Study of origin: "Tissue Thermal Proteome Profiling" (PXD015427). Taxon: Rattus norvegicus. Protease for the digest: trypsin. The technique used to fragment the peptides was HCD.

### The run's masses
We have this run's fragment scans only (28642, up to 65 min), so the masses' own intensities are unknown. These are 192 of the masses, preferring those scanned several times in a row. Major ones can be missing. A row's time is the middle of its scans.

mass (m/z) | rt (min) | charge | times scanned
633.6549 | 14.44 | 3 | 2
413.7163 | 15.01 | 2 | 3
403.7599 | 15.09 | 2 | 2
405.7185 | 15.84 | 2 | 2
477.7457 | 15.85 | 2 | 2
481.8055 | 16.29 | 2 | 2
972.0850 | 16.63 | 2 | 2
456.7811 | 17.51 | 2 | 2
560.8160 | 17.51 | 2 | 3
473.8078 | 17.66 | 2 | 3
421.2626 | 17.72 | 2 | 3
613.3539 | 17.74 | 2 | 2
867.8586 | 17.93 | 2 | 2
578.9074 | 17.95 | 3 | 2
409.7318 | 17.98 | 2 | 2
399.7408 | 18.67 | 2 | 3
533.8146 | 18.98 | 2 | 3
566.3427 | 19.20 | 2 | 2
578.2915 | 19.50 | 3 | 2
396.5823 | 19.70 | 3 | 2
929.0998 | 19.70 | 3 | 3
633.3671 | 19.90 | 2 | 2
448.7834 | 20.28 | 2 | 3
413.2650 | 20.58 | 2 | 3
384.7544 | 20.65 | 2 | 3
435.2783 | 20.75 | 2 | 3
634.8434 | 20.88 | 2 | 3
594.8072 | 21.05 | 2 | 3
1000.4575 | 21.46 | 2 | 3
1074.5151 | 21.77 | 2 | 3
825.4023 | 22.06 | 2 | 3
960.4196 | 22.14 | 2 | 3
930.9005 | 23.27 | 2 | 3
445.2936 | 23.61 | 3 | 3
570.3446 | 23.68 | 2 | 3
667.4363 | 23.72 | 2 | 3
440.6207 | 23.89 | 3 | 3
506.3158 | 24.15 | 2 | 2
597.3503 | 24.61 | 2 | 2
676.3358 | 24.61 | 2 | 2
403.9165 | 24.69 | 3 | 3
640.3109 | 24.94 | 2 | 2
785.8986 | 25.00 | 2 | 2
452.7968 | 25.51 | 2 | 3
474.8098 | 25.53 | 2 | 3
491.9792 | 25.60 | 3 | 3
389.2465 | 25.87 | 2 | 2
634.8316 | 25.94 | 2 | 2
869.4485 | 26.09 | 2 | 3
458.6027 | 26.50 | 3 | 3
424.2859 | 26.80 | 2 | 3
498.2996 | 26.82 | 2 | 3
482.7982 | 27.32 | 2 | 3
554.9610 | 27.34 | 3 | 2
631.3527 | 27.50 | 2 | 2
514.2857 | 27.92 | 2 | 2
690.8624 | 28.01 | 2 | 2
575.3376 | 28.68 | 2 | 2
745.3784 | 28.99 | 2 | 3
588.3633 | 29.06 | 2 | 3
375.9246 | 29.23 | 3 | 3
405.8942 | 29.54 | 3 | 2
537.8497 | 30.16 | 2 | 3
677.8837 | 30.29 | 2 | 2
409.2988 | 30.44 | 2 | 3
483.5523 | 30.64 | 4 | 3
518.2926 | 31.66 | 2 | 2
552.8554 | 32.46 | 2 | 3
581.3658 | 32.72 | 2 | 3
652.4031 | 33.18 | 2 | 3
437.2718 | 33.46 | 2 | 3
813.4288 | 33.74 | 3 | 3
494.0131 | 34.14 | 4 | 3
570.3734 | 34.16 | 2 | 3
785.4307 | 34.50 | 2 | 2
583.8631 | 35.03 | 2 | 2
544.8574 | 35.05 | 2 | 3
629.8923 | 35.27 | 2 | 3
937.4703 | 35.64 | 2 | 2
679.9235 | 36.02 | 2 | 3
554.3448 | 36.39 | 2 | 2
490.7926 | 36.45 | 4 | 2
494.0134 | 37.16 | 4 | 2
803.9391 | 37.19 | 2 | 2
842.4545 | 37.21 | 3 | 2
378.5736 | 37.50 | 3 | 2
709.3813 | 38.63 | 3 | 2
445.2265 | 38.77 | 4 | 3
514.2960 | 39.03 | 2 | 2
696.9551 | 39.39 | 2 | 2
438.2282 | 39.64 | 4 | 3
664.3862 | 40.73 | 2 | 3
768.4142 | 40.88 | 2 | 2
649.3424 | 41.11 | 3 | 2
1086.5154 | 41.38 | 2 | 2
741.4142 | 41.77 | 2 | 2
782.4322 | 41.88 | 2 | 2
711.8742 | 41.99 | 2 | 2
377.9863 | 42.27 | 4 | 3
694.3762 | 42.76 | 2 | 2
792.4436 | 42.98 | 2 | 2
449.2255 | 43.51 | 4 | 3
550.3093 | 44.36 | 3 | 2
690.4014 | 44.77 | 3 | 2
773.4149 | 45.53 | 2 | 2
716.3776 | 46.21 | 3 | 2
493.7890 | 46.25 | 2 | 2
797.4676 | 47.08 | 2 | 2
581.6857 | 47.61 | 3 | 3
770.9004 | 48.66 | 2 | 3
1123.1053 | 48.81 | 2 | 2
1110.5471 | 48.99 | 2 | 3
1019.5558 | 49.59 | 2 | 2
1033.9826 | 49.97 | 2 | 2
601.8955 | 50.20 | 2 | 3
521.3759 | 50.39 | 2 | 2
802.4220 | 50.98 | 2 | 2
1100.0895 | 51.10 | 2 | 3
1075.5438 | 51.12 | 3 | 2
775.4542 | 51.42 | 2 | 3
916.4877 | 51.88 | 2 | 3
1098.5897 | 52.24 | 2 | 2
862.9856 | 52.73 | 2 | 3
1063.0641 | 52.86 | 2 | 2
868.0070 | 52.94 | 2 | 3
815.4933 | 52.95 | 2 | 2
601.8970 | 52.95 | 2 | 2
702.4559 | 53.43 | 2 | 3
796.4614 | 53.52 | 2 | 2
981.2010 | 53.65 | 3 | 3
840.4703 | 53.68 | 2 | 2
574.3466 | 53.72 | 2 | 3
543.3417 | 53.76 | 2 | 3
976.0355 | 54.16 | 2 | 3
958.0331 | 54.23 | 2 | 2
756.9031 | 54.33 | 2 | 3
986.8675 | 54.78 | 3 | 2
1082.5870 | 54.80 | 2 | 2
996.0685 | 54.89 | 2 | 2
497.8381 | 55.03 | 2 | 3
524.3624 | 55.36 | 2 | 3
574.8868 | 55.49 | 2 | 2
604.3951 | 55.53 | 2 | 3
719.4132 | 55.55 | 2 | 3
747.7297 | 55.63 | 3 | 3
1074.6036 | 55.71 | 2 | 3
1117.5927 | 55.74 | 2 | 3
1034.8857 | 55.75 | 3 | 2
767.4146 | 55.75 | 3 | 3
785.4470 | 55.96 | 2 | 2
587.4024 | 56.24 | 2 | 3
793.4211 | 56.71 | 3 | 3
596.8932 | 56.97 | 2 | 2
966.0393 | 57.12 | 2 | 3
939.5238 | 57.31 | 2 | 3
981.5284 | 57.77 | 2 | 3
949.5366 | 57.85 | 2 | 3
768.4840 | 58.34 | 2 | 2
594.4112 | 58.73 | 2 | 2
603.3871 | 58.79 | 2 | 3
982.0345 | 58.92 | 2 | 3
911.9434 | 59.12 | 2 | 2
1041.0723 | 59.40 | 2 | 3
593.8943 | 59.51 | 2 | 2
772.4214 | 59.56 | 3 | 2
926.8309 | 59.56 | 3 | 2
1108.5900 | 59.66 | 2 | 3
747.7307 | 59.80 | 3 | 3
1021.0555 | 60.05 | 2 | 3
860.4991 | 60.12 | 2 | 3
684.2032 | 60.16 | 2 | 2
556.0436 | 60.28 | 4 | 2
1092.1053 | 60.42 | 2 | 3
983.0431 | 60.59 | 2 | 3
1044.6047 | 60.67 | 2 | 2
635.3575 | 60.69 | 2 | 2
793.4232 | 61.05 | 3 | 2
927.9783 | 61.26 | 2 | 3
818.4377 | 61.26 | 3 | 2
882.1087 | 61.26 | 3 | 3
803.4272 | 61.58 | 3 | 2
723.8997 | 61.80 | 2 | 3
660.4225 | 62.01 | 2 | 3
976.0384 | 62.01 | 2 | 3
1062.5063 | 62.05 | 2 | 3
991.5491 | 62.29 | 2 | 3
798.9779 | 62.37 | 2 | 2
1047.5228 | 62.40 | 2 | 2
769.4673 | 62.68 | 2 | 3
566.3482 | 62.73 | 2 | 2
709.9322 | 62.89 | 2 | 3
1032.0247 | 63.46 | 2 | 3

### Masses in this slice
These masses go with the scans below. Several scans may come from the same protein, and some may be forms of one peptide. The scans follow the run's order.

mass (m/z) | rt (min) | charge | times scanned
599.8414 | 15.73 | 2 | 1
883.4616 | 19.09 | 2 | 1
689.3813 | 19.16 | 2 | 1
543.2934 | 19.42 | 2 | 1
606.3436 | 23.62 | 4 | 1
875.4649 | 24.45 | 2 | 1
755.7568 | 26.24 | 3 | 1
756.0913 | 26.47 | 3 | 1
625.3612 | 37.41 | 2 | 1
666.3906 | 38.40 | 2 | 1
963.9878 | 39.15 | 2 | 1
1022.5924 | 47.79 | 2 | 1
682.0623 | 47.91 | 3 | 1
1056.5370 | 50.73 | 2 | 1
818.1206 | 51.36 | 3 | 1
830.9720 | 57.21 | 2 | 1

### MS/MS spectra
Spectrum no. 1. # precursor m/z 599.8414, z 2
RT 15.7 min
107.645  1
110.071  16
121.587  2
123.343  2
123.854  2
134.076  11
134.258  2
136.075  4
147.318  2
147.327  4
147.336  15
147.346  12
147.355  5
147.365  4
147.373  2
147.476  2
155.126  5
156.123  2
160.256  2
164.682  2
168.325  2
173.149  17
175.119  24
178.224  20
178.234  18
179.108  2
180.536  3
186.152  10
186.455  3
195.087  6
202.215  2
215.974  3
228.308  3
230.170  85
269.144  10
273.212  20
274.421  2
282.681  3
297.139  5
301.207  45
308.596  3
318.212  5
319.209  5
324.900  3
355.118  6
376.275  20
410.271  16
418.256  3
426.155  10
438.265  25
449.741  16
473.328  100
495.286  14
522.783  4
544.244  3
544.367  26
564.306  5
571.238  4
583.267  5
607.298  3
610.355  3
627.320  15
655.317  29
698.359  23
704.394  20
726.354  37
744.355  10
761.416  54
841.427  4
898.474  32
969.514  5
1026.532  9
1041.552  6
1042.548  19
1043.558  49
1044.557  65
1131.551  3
What it could be:
1. (+229.16)-AHGC(+57.02)APK(+229.16) - high, 99%
Peak assignments:
m/z 376.28: y1
m/z 473.33: y2
m/z 544.37: y3
m/z 704.39: y4
m/z 761.42: y5
m/z 898.47: y6
m/z 449.74: y6 2+
m/z 301.21: b1
m/z 438.27: b2
m/z 495.29: b3
m/z 655.32: b4
m/z 726.35: b5
m/z 273.21: a1
m/z 410.27: a2
m/z 627.32: a4
m/z 698.36: a5
m/z 195.09: internal HG
m/z 355.12: internal HGC(+57.02)
m/z 426.16: internal HGC(+57.02)A
m/z 110.07: imm H
m/z 230.17: whole tag

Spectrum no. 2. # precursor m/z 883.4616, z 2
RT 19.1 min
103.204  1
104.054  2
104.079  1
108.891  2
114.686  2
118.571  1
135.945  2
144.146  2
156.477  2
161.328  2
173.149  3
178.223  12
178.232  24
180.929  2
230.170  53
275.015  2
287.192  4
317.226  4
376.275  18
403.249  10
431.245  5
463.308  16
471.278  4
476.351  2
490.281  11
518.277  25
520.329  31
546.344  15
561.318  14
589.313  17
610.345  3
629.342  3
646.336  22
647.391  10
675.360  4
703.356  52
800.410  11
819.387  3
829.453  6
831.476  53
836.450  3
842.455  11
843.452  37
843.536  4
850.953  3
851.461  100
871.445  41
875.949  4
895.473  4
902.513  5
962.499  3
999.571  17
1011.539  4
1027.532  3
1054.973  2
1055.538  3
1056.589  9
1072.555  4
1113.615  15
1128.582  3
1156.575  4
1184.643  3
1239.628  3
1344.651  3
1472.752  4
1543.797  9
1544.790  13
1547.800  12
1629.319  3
What it could be:
1. (+229.16)-GGSSAGGPAPSTM(+15.99)SK(+229.16) - high, 99%
Peak assignments:
m/z 376.28: y1
m/z 463.31: y2
m/z 610.35: y3
m/z 895.47: y6
m/z 287.19: b1
m/z 431.25: b3
m/z 518.28: b4
m/z 589.31: b5
m/z 646.34: b6
m/z 703.36: b7
m/z 800.41: b8
m/z 871.45: b9
m/z 1055.54: b11
m/z 1156.58: b12
m/z 546.34: y3-CH4SO
m/z 647.39: y4-CH4SO
m/z 831.48: y6-CH4SO
m/z 902.51: y7-CH4SO
m/z 999.57: y8-CH4SO
m/z 1056.59: y9-CH4SO
m/z 1113.62: y10-CH4SO
m/z 1184.64: y11-CH4SO
m/z 403.25: a3
m/z 490.28: a4
m/z 561.32: a5
m/z 675.36: a7
m/z 843.45: a9
m/z 1027.53: a11
m/z 1128.58: a12
m/z 851.46: precursor-CH4SO 2+
m/z 104.05: imm M
m/z 230.17: whole tag

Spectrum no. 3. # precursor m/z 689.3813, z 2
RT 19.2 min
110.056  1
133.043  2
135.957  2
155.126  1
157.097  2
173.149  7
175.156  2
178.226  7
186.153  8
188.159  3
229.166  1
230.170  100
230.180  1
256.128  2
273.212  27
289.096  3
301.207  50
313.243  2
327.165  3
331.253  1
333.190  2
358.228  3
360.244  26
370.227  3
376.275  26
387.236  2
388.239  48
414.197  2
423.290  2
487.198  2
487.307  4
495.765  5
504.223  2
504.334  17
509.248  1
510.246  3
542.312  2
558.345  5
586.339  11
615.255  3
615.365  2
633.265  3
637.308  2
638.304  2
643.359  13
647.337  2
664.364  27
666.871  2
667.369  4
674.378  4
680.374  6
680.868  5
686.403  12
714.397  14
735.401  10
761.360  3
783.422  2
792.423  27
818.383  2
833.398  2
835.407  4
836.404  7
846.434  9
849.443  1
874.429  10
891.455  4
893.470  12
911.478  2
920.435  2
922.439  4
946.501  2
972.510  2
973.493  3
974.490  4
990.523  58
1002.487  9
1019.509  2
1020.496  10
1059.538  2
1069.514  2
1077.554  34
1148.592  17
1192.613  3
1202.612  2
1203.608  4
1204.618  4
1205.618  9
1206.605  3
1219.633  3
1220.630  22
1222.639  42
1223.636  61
What it could be:
1. (+229.16)-ASPTGAC(+57.02)QK(+229.16) - high, 99%
Peak assignments:
m/z 376.28: y1
m/z 504.33: y2
m/z 664.36: y3
m/z 735.40: y4
m/z 792.42: y5
m/z 893.47: y6
m/z 990.52: y7
m/z 495.77: y7 2+
m/z 1077.55: y8
m/z 301.21: b1
m/z 388.24: b2
m/z 586.34: b4
m/z 643.36: b5
m/z 714.40: b6
m/z 874.43: b7
m/z 1002.49: b8
m/z 487.31: y2-NH3
m/z 647.34: y3-NH3
m/z 972.51: y7-H2O
m/z 973.49: y7-NH3
m/z 1059.54: y8-H2O
m/z 370.23: b2-H2O
m/z 273.21: a1
m/z 360.24: a2
m/z 558.35: a4
m/z 615.37: a5
m/z 686.40: a6
m/z 846.43: a7
m/z 974.49: a8
m/z 680.37: precursor-H2O 2+
m/z 680.87: precursor-NH3 2+
m/z 256.13: internal PTG
m/z 289.10: internal C(+57.02)Q
m/z 327.17: internal PTGA
m/z 487.20: internal PTGAC(+57.02)
m/z 615.26: internal PTGAC(+57.02)Q
m/z 133.04: imm C(cam)
m/z 230.17: whole tag

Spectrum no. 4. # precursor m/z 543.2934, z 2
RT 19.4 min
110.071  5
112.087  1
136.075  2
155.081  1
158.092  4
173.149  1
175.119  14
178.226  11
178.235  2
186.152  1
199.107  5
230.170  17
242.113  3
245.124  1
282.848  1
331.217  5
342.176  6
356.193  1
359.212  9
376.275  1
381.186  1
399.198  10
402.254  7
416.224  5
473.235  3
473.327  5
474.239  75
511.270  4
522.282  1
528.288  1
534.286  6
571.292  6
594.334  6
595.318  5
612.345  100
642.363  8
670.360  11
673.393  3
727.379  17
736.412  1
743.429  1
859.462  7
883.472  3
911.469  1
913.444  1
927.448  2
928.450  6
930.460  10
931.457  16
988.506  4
What it could be:
1. (+229.16)-EDPVGPSR - high, 99%
Peak assignments:
m/z 175.12: y1
m/z 416.22: y4
m/z 612.35: y6
m/z 359.21: b1
m/z 474.24: b2
m/z 571.29: b3
m/z 670.36: b4
m/z 727.38: b5
m/z 911.47: b7
m/z 158.09: y1-NH3
m/z 245.12: y2-NH3
m/z 342.18: y3-NH3
m/z 399.20: y4-NH3
m/z 594.33: y6-H2O
m/z 595.32: y6-NH3
m/z 331.22: a1
m/z 642.36: a4
m/z 883.47: a7
m/z 534.29: precursor-H2O 2+
m/z 155.08: internal GP
m/z 242.11: internal GPS
m/z 112.09: imm R-NH3
m/z 230.17: whole tag

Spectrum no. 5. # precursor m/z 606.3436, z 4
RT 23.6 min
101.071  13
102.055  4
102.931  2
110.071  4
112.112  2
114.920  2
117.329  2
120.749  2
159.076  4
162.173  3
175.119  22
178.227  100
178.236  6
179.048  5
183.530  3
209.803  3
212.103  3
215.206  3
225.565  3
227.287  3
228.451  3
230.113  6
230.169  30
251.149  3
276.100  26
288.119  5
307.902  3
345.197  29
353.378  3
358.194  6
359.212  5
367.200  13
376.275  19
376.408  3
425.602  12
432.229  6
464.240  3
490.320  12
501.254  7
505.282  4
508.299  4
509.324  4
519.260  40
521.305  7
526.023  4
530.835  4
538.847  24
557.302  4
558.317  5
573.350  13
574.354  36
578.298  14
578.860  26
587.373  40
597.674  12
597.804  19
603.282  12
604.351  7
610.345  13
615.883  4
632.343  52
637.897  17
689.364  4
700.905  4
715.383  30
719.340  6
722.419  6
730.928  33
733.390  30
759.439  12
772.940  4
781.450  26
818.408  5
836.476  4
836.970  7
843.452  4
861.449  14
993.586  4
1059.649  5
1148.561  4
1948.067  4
What it could be:
1. (+229.16)-N(+0.98)SSLTQTGETPPPK(+229.16)PPRR - high, 99%
Peak assignments:
m/z 175.12: y1
m/z 490.32: y6 2+
m/z 538.85: y7 2+
m/z 587.37: y8 2+
m/z 637.90: y9 2+
m/z 425.60: y9 3+
m/z 730.93: y11 2+
m/z 781.45: y12 2+
m/z 521.31: y12 3+
m/z 597.67: y14 3+
m/z 345.20: b1
m/z 432.23: b2
m/z 519.26: b3
m/z 632.34: b4
m/z 733.39: b5
m/z 861.45: b6
m/z 1148.56: b9
m/z 508.30: y4-NH3
m/z 578.86: y8-NH3 2+
m/z 722.42: y11-NH3 2+
m/z 772.94: y12-NH3 2+
m/z 836.48: y13-H2O 2+
m/z 836.97: y13-NH3 2+
m/z 501.25: b3-H2O
m/z 715.38: b5-H2O
m/z 604.35: a4
m/z 159.08: internal TG
m/z 212.10: internal TQ-H2O
m/z 230.11: internal TQ
m/z 288.12: internal TGE
m/z 101.07: imm Q
m/z 102.06: imm E
m/z 230.17: whole tag

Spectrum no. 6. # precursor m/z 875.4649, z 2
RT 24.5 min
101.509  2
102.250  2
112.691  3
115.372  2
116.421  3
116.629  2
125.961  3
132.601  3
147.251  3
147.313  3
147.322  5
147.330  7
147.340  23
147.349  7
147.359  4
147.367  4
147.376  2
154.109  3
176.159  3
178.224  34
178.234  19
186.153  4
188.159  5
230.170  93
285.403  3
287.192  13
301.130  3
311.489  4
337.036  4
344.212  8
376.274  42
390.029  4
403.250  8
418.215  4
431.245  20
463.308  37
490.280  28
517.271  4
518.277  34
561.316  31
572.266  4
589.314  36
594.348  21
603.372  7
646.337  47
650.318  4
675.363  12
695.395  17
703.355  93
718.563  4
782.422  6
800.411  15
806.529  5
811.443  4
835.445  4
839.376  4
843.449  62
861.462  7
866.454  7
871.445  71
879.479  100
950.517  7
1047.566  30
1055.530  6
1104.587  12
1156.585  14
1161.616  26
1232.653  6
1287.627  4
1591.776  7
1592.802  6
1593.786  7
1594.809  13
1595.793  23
Against scan 2, the neutral mass is about 15.99 Da lighter. Recurring here: that scan's b6, b7, b8, b9, b11, b12, y1 and y2. Moved by the same mass: that scan's y3 to 594.35, y6 to 879.48.
What it could be:
1. (+229.16)-GGSSAGGPAPSTMSK(+229.16) - high, 99%
Peak assignments:
m/z 376.27: y1
m/z 463.31: y2
m/z 594.35: y3
m/z 695.40: y4
m/z 782.42: y5
m/z 879.48: y6
m/z 950.52: y7
m/z 1047.57: y8
m/z 1104.59: y9
m/z 1161.62: y10
m/z 1232.65: y11
m/z 287.19: b1
m/z 344.21: b2
m/z 431.25: b3
m/z 518.28: b4
m/z 589.31: b5
m/z 646.34: b6
m/z 703.36: b7
m/z 800.41: b8
m/z 871.45: b9
m/z 1055.53: b11
m/z 1156.59: b12
m/z 1287.63: b13
m/z 861.46: y6-H2O
m/z 403.25: a3
m/z 490.28: a4
m/z 561.32: a5
m/z 675.36: a7
m/z 843.45: a9
m/z 866.45: precursor-H2O 2+
m/z 230.17: whole tag

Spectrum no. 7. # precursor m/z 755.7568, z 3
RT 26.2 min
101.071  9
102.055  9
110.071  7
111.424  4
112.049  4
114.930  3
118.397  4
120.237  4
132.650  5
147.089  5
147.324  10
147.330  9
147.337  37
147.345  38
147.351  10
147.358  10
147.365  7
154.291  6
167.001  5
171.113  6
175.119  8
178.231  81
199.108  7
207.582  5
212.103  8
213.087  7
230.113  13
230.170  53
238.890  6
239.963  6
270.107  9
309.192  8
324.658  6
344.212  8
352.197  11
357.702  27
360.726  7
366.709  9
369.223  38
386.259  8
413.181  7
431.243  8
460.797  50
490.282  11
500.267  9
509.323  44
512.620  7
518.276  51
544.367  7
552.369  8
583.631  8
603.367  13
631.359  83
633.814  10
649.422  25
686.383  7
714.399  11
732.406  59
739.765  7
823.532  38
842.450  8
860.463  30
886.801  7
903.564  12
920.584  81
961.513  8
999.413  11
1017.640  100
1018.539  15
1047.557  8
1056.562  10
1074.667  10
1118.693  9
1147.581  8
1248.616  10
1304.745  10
What it could be:
1. (+229.16)-NSSLTQTGETPPPK(+229.16)PPR - high, 99%
Peak assignments:
m/z 175.12: y1
m/z 369.22: y3
m/z 823.53: y5
m/z 920.58: y6
m/z 460.80: y6 2+
m/z 1017.64: y7
m/z 509.32: y7 2+
m/z 1118.69: y8
m/z 1304.75: y10
m/z 344.21: b1
m/z 431.24: b2
m/z 518.28: b3
m/z 631.36: b4
m/z 732.41: b5
m/z 860.46: b6
m/z 961.51: b7
m/z 1018.54: b8
m/z 1147.58: b9
m/z 1248.62: b10
m/z 352.20: y3-NH3
m/z 903.56: y6-NH3
m/z 500.27: b3-H2O
m/z 714.40: b5-H2O
m/z 842.45: b6-H2O
m/z 490.28: a3
m/z 603.37: a4
m/z 171.11: internal TP-CO
m/z 199.11: internal TP
m/z 212.10: internal TQ-H2O
m/z 230.11: internal TQ
m/z 552.37: internal PPK(+229.16)
m/z 649.42: internal PPPK(+229.16)
m/z 101.07: imm Q
m/z 102.06: imm E
m/z 230.17: whole tag

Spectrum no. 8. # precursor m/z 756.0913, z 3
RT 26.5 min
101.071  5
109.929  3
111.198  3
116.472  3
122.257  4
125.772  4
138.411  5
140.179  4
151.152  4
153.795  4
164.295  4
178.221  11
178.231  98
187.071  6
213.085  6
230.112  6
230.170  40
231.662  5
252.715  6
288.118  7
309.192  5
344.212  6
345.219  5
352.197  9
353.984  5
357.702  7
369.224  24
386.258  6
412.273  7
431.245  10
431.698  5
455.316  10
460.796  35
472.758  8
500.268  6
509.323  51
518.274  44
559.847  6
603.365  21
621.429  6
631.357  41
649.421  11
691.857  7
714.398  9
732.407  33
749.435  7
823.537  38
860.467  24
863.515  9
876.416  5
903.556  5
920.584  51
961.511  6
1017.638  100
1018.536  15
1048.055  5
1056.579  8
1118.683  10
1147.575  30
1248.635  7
What it could be:
1. (+229.16)-NSSLTQTGETPPPK(+229.16)PPR at M+1 - high, 99%
Peak assignments:
m/z 369.22: y3
m/z 823.54: y5
m/z 412.27: y5 2+
m/z 920.58: y6
m/z 460.80: y6 2+
m/z 1017.64: y7
m/z 509.32: y7 2+
m/z 1118.68: y8
m/z 559.85: y8 2+
m/z 344.21: b1
m/z 431.25: b2
m/z 518.27: b3
m/z 631.36: b4
m/z 732.41: b5
m/z 860.47: b6
m/z 961.51: b7
m/z 1018.54: b8
m/z 1147.58: b9
m/z 1248.64: b10
m/z 352.20: y3-NH3
m/z 903.56: y6-NH3
m/z 500.27: b3-H2O
m/z 714.40: b5-H2O
m/z 603.37: a4
m/z 187.07: internal GE
m/z 230.11: internal TQ
m/z 288.12: internal TGE
m/z 455.32: internal PK(+229.16)
m/z 649.42: internal PPPK(+229.16)
m/z 101.07: imm Q
m/z 230.17: whole tag

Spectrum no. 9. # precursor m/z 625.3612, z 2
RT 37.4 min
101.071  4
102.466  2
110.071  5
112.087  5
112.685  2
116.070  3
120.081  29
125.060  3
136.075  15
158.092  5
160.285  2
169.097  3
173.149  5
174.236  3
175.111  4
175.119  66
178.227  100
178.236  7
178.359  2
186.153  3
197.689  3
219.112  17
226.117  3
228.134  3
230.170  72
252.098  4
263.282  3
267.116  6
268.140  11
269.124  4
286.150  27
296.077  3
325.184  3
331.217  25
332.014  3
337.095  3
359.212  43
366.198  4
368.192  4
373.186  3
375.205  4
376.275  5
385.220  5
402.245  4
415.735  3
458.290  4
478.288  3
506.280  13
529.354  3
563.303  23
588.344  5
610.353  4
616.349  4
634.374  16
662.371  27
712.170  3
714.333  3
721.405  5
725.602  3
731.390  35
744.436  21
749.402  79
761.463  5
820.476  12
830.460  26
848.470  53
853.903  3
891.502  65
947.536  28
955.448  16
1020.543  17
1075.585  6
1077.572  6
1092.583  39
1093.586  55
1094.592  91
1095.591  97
What it could be:
1. (+229.16)-EFGVSVVQR - high, 99%
Peak assignments:
m/z 175.12: y1
m/z 402.25: y3
m/z 588.34: y5
m/z 744.44: y7
m/z 891.50: y8
m/z 359.21: b1
m/z 506.28: b2
m/z 563.30: b3
m/z 662.37: b4
m/z 749.40: b5
m/z 848.47: b6
m/z 947.54: b7
m/z 158.09: y1-NH3
m/z 286.15: y2-NH3
m/z 385.22: y3-NH3
m/z 731.39: b5-H2O
m/z 830.46: b6-H2O
m/z 331.22: a1
m/z 478.29: a2
m/z 634.37: a4
m/z 721.41: a5
m/z 820.48: a6
m/z 616.35: precursor-H2O 2+
m/z 228.13: internal VQ
m/z 101.07: imm Q
m/z 112.09: imm R-NH3
m/z 120.08: imm F
m/z 230.17: whole tag

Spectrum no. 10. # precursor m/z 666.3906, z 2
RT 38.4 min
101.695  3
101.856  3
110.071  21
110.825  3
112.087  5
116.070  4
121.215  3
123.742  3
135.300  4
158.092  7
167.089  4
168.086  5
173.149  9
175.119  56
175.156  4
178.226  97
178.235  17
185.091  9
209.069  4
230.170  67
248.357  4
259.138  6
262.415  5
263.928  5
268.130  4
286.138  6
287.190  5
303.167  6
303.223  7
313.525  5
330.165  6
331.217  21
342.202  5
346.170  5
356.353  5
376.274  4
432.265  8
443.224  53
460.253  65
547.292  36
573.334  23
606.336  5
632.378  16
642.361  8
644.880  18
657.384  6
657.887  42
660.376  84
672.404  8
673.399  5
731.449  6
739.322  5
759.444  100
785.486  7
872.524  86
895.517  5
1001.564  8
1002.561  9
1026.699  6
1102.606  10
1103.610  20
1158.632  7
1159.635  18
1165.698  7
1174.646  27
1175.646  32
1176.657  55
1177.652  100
What it could be:
1. (+229.16)-TESLVIPSTR - high, 99%
Peak assignments:
m/z 175.12: y1
m/z 573.33: y5
m/z 672.40: y6
m/z 785.49: y7
m/z 1001.56: y9
m/z 331.22: b1
m/z 547.29: b3
m/z 660.38: b4
m/z 759.44: b5
m/z 872.52: b6
m/z 158.09: y1-NH3
m/z 259.14: y2-NH3
m/z 346.17: y3-NH3
m/z 443.22: y4-NH3
m/z 642.36: b4-H2O
m/z 303.22: a1
m/z 432.27: a2
m/z 632.38: a4
m/z 731.45: a5
m/z 657.38: precursor-H2O 2+
m/z 185.09: internal PS
m/z 268.13: internal PST-H2O
m/z 286.14: internal PST
m/z 330.17: internal ESL
m/z 112.09: imm R-NH3
m/z 230.17: whole tag
m/z 1002.56: y9 M+1

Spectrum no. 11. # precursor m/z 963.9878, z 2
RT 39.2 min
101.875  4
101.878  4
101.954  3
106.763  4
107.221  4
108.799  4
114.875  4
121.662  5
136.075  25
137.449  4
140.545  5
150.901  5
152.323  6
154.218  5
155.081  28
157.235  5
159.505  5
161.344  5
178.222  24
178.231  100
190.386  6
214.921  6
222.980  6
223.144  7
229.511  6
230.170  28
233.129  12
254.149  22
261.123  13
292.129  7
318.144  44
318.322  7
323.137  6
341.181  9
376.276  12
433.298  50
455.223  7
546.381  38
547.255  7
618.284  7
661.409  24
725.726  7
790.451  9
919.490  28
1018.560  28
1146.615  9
What it could be:
1. YPGVSNYQVEEDIGK(+229.16) - high, 99%
Peak assignments:
m/z 376.28: y1
m/z 433.30: y2
m/z 546.38: y3
m/z 661.41: y4
m/z 790.45: y5
m/z 919.49: y6
m/z 1018.56: y7
m/z 1146.62: y8
m/z 261.12: b2
m/z 318.14: b3
m/z 618.28: b6
m/z 233.13: a2
m/z 155.08: internal PG
m/z 254.15: internal PGV
m/z 292.13: internal YQ
m/z 341.18: internal PGVS
m/z 455.22: internal PGVSN
m/z 136.08: imm Y
m/z 230.17: whole tag

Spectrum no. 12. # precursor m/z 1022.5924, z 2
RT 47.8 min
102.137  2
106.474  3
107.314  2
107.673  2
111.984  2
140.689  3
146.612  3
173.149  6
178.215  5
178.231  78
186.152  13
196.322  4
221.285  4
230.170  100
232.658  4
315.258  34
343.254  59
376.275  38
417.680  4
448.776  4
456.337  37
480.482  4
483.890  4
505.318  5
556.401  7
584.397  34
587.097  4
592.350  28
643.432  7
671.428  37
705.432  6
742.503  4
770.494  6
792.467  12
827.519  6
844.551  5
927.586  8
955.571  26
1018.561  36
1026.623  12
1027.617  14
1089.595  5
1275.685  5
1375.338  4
What it could be:
1. (+229.16)-LLQSVGQAPESISEK(+229.16) - high, 99%
Peak assignments:
m/z 376.28: y1
m/z 505.32: y2
m/z 592.35: y3
m/z 705.43: y4
m/z 792.47: y5
m/z 1018.56: y7
m/z 1089.60: y8
m/z 343.25: b1
m/z 456.34: b2
m/z 584.40: b3
m/z 671.43: b4
m/z 770.49: b5
m/z 827.52: b6
m/z 955.57: b7
m/z 1026.62: b8
m/z 315.26: a1
m/z 556.40: a3
m/z 643.43: a4
m/z 742.50: a5
m/z 927.59: a7
m/z 230.17: whole tag
m/z 1027.62: b8 M+1

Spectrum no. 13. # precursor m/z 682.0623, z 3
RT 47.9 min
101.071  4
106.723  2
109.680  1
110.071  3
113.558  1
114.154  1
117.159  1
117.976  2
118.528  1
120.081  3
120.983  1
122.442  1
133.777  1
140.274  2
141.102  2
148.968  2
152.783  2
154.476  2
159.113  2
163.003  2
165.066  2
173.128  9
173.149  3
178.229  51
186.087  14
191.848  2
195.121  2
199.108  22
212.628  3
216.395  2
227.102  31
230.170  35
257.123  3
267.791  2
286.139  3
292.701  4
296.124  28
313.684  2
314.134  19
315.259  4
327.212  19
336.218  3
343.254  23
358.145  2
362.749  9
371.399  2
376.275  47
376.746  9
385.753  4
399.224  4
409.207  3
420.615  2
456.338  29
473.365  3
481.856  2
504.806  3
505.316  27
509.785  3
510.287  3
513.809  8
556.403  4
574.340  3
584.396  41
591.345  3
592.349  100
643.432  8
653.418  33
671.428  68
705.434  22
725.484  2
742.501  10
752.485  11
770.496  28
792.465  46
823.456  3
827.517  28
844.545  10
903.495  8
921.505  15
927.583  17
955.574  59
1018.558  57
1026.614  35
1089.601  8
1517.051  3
The same neutral mass as scan 12, at another charge and at about the same time. Recurring here: scan 12's b8, y1, y2, y3, y4, y5, y7 and y8.
What it could be:
1. (+229.16)-LLQSVGQAPESISEK(+229.16) - high, 99%
Peak assignments:
m/z 376.28: y1
m/z 505.32: y2
m/z 592.35: y3
m/z 705.43: y4
m/z 792.47: y5
m/z 921.51: y6
m/z 1018.56: y7
m/z 509.79: y7 2+
m/z 1089.60: y8
m/z 343.25: b1
m/z 456.34: b2
m/z 584.40: b3
m/z 671.43: b4
m/z 770.50: b5
m/z 827.52: b6
m/z 955.57: b7
m/z 1026.61: b8
m/z 574.34: y3-H2O
m/z 903.50: y6-H2O
m/z 653.42: b4-H2O
m/z 752.49: b5-H2O
m/z 315.26: a1
m/z 556.40: a3
m/z 643.43: a4
m/z 742.50: a5
m/z 927.58: a7
m/z 186.09: internal GQ
m/z 199.11: internal PE-CO
m/z 227.10: internal PE
m/z 257.12: internal GQA
m/z 296.12: internal PES-H2O
m/z 314.13: internal PES
m/z 101.07: imm Q
m/z 230.17: whole tag

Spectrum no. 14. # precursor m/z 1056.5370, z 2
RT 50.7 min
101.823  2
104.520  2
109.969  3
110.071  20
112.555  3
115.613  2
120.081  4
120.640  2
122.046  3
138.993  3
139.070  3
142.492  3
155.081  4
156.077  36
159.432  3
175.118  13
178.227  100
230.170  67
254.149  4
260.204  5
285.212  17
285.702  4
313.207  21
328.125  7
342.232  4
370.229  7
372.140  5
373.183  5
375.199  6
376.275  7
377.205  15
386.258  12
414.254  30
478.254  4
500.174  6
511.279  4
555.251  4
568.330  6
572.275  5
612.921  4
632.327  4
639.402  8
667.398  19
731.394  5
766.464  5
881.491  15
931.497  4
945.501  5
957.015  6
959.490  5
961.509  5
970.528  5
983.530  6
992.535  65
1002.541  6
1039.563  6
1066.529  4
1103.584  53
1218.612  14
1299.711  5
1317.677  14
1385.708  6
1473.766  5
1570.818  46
What it could be:
1. (+229.16)-M(+15.99)TPGVVDTGLFINM(+15.99)AER - fairly high, 90%
Peak assignments:
m/z 175.12: y1
m/z 375.20: y3
m/z 1066.53: y9
m/z 377.21: b1
m/z 478.25: b2
m/z 632.33: b4
m/z 731.39: b5
m/z 945.50: b7
m/z 572.28: y5-CH4SO
m/z 1002.54: y9-CH4SO
m/z 1103.58: y10-CH4SO
m/z 1218.61: y11-CH4SO
m/z 1317.68: y12-CH4SO
m/z 1473.77: y14-CH4SO
m/z 1570.82: y15-CH4SO
m/z 414.25: b2-CH4SO
m/z 568.33: b4-CH4SO
m/z 667.40: b5-CH4SO
m/z 766.46: b6-CH4SO
m/z 881.49: b7-CH4SO
m/z 1039.56: b9-CH4SO
m/z 1299.71: b11-CH4SO
m/z 120.08: imm F
m/z 230.17: whole tag

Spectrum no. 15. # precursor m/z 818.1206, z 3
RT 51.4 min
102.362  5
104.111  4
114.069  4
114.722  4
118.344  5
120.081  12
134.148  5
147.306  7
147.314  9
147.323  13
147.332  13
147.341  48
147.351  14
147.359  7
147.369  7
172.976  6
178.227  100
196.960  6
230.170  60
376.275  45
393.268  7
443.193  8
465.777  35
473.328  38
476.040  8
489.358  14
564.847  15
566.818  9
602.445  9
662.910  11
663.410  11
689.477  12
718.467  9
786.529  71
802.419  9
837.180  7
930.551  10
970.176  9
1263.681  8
What it could be:
1. (+229.16)-MK(+229.16)PDETPM(+15.99)FDPSLLK(+229.16) - high, 99%
Peak assignments:
m/z 376.28: y1
m/z 489.36: y2
m/z 602.45: y3
m/z 689.48: y4
m/z 786.53: y5
m/z 718.47: b2
m/z 930.55: b4
m/z 465.78: b4 2+
m/z 120.08: imm F
m/z 230.17: whole tag

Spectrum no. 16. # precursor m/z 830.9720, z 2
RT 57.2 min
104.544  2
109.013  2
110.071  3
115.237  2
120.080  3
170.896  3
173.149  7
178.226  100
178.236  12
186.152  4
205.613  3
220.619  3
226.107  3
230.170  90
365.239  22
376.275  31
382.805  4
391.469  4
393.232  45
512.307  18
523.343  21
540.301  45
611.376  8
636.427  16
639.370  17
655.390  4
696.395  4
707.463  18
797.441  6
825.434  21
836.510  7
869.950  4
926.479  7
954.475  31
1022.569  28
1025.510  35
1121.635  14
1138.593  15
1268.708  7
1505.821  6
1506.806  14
What it could be:
1. (+229.16)-YFVGEEALFK(+229.16) - high, 99%
Peak assignments:
m/z 376.28: y1
m/z 523.34: y2
m/z 636.43: y3
m/z 707.46: y4
m/z 836.51: y5
m/z 1022.57: y7
m/z 1121.64: y8
m/z 1268.71: y9
m/z 393.23: b1
m/z 540.30: b2
m/z 639.37: b3
m/z 696.40: b4
m/z 825.43: b5
m/z 954.48: b6
m/z 1025.51: b7
m/z 1138.59: b8
m/z 365.24: a1
m/z 512.31: a2
m/z 611.38: a3
m/z 797.44: a5
m/z 926.48: a6
m/z 120.08: imm F
m/z 230.17: whole tag

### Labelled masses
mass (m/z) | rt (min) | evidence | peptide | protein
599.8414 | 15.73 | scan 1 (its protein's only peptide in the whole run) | (+229.16)-AHGC(+57.02)APK(+229.16) | Etnk2 (rests on one peptide)
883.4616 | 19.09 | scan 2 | (+229.16)-GGSSAGGPAPSTM(+15.99)SK(+229.16) | Rpia
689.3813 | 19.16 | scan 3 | (+229.16)-ASPTGAC(+57.02)QK(+229.16) | Actrt2
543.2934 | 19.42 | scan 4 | (+229.16)-EDPVGPSR | Ift43
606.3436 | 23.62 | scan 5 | (+229.16)-N(+0.98)SSLTQTGETPPPK(+229.16)PPRR | Ift43
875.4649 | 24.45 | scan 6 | (+229.16)-GGSSAGGPAPSTMSK(+229.16) | Rpia
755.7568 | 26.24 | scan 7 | (+229.16)-NSSLTQTGETPPPK(+229.16)PPR | Ift43
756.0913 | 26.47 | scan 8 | (+229.16)-NSSLTQTGETPPPK(+229.16)PPR at M+1 | Ift43
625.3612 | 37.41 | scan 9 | (+229.16)-EFGVSVVQR | Actrt2
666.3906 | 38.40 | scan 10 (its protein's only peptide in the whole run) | (+229.16)-TESLVIPSTR | Pacs2 (rests on one peptide)
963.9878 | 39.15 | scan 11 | YPGVSNYQVEEDIGK(+229.16) | NEDD8-activating enzyme E1 regulatory subunit (A6JXV3)
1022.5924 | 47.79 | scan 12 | (+229.16)-LLQSVGQAPESISEK(+229.16) | NEDD8-activating enzyme E1 regulatory subunit (A6JXV3)
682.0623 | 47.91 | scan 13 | (+229.16)-LLQSVGQAPESISEK(+229.16) | NEDD8-activating enzyme E1 regulatory subunit (A6JXV3)
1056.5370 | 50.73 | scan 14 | (+229.16)-M(+15.99)TPGVVDTGLFINM(+15.99)AER | Rpia
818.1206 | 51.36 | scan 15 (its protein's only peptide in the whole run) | (+229.16)-MK(+229.16)PDETPM(+15.99)FDPSLLK(+229.16) | Gnpnat1 (rests on one peptide)
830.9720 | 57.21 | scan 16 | (+229.16)-YFVGEEALFK(+229.16) | Actrt2

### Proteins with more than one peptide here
- Scans 2, 6 and 14: 2 peptides of Ribose-5-phosphate isomerase (Rpia, D4A7L6). These scans cover residues 56-70 and 270-286 of its 303 residues.
- Scans 3, 9 and 16: 3 peptides of Actin-related protein T2 (Actrt2, Q5XIK3). These scans cover residues 46-54, 56-65 and 366-374 of its 377 residues.
- Scans 4, 5, 7 and 8: 3 peptides of Intraflagellar transport 43 (Ift43, A0A8I5ZRK4). These scans cover residues 41-58 and 226-233 of its 235 residues.
- Scans 11, 12 and 13: 2 peptides of NEDD8-activating enzyme E1 regulatory subunit (rCG_39117, A6JXV3). These scans cover residues 275-289 and 353-367 of its 445 residues.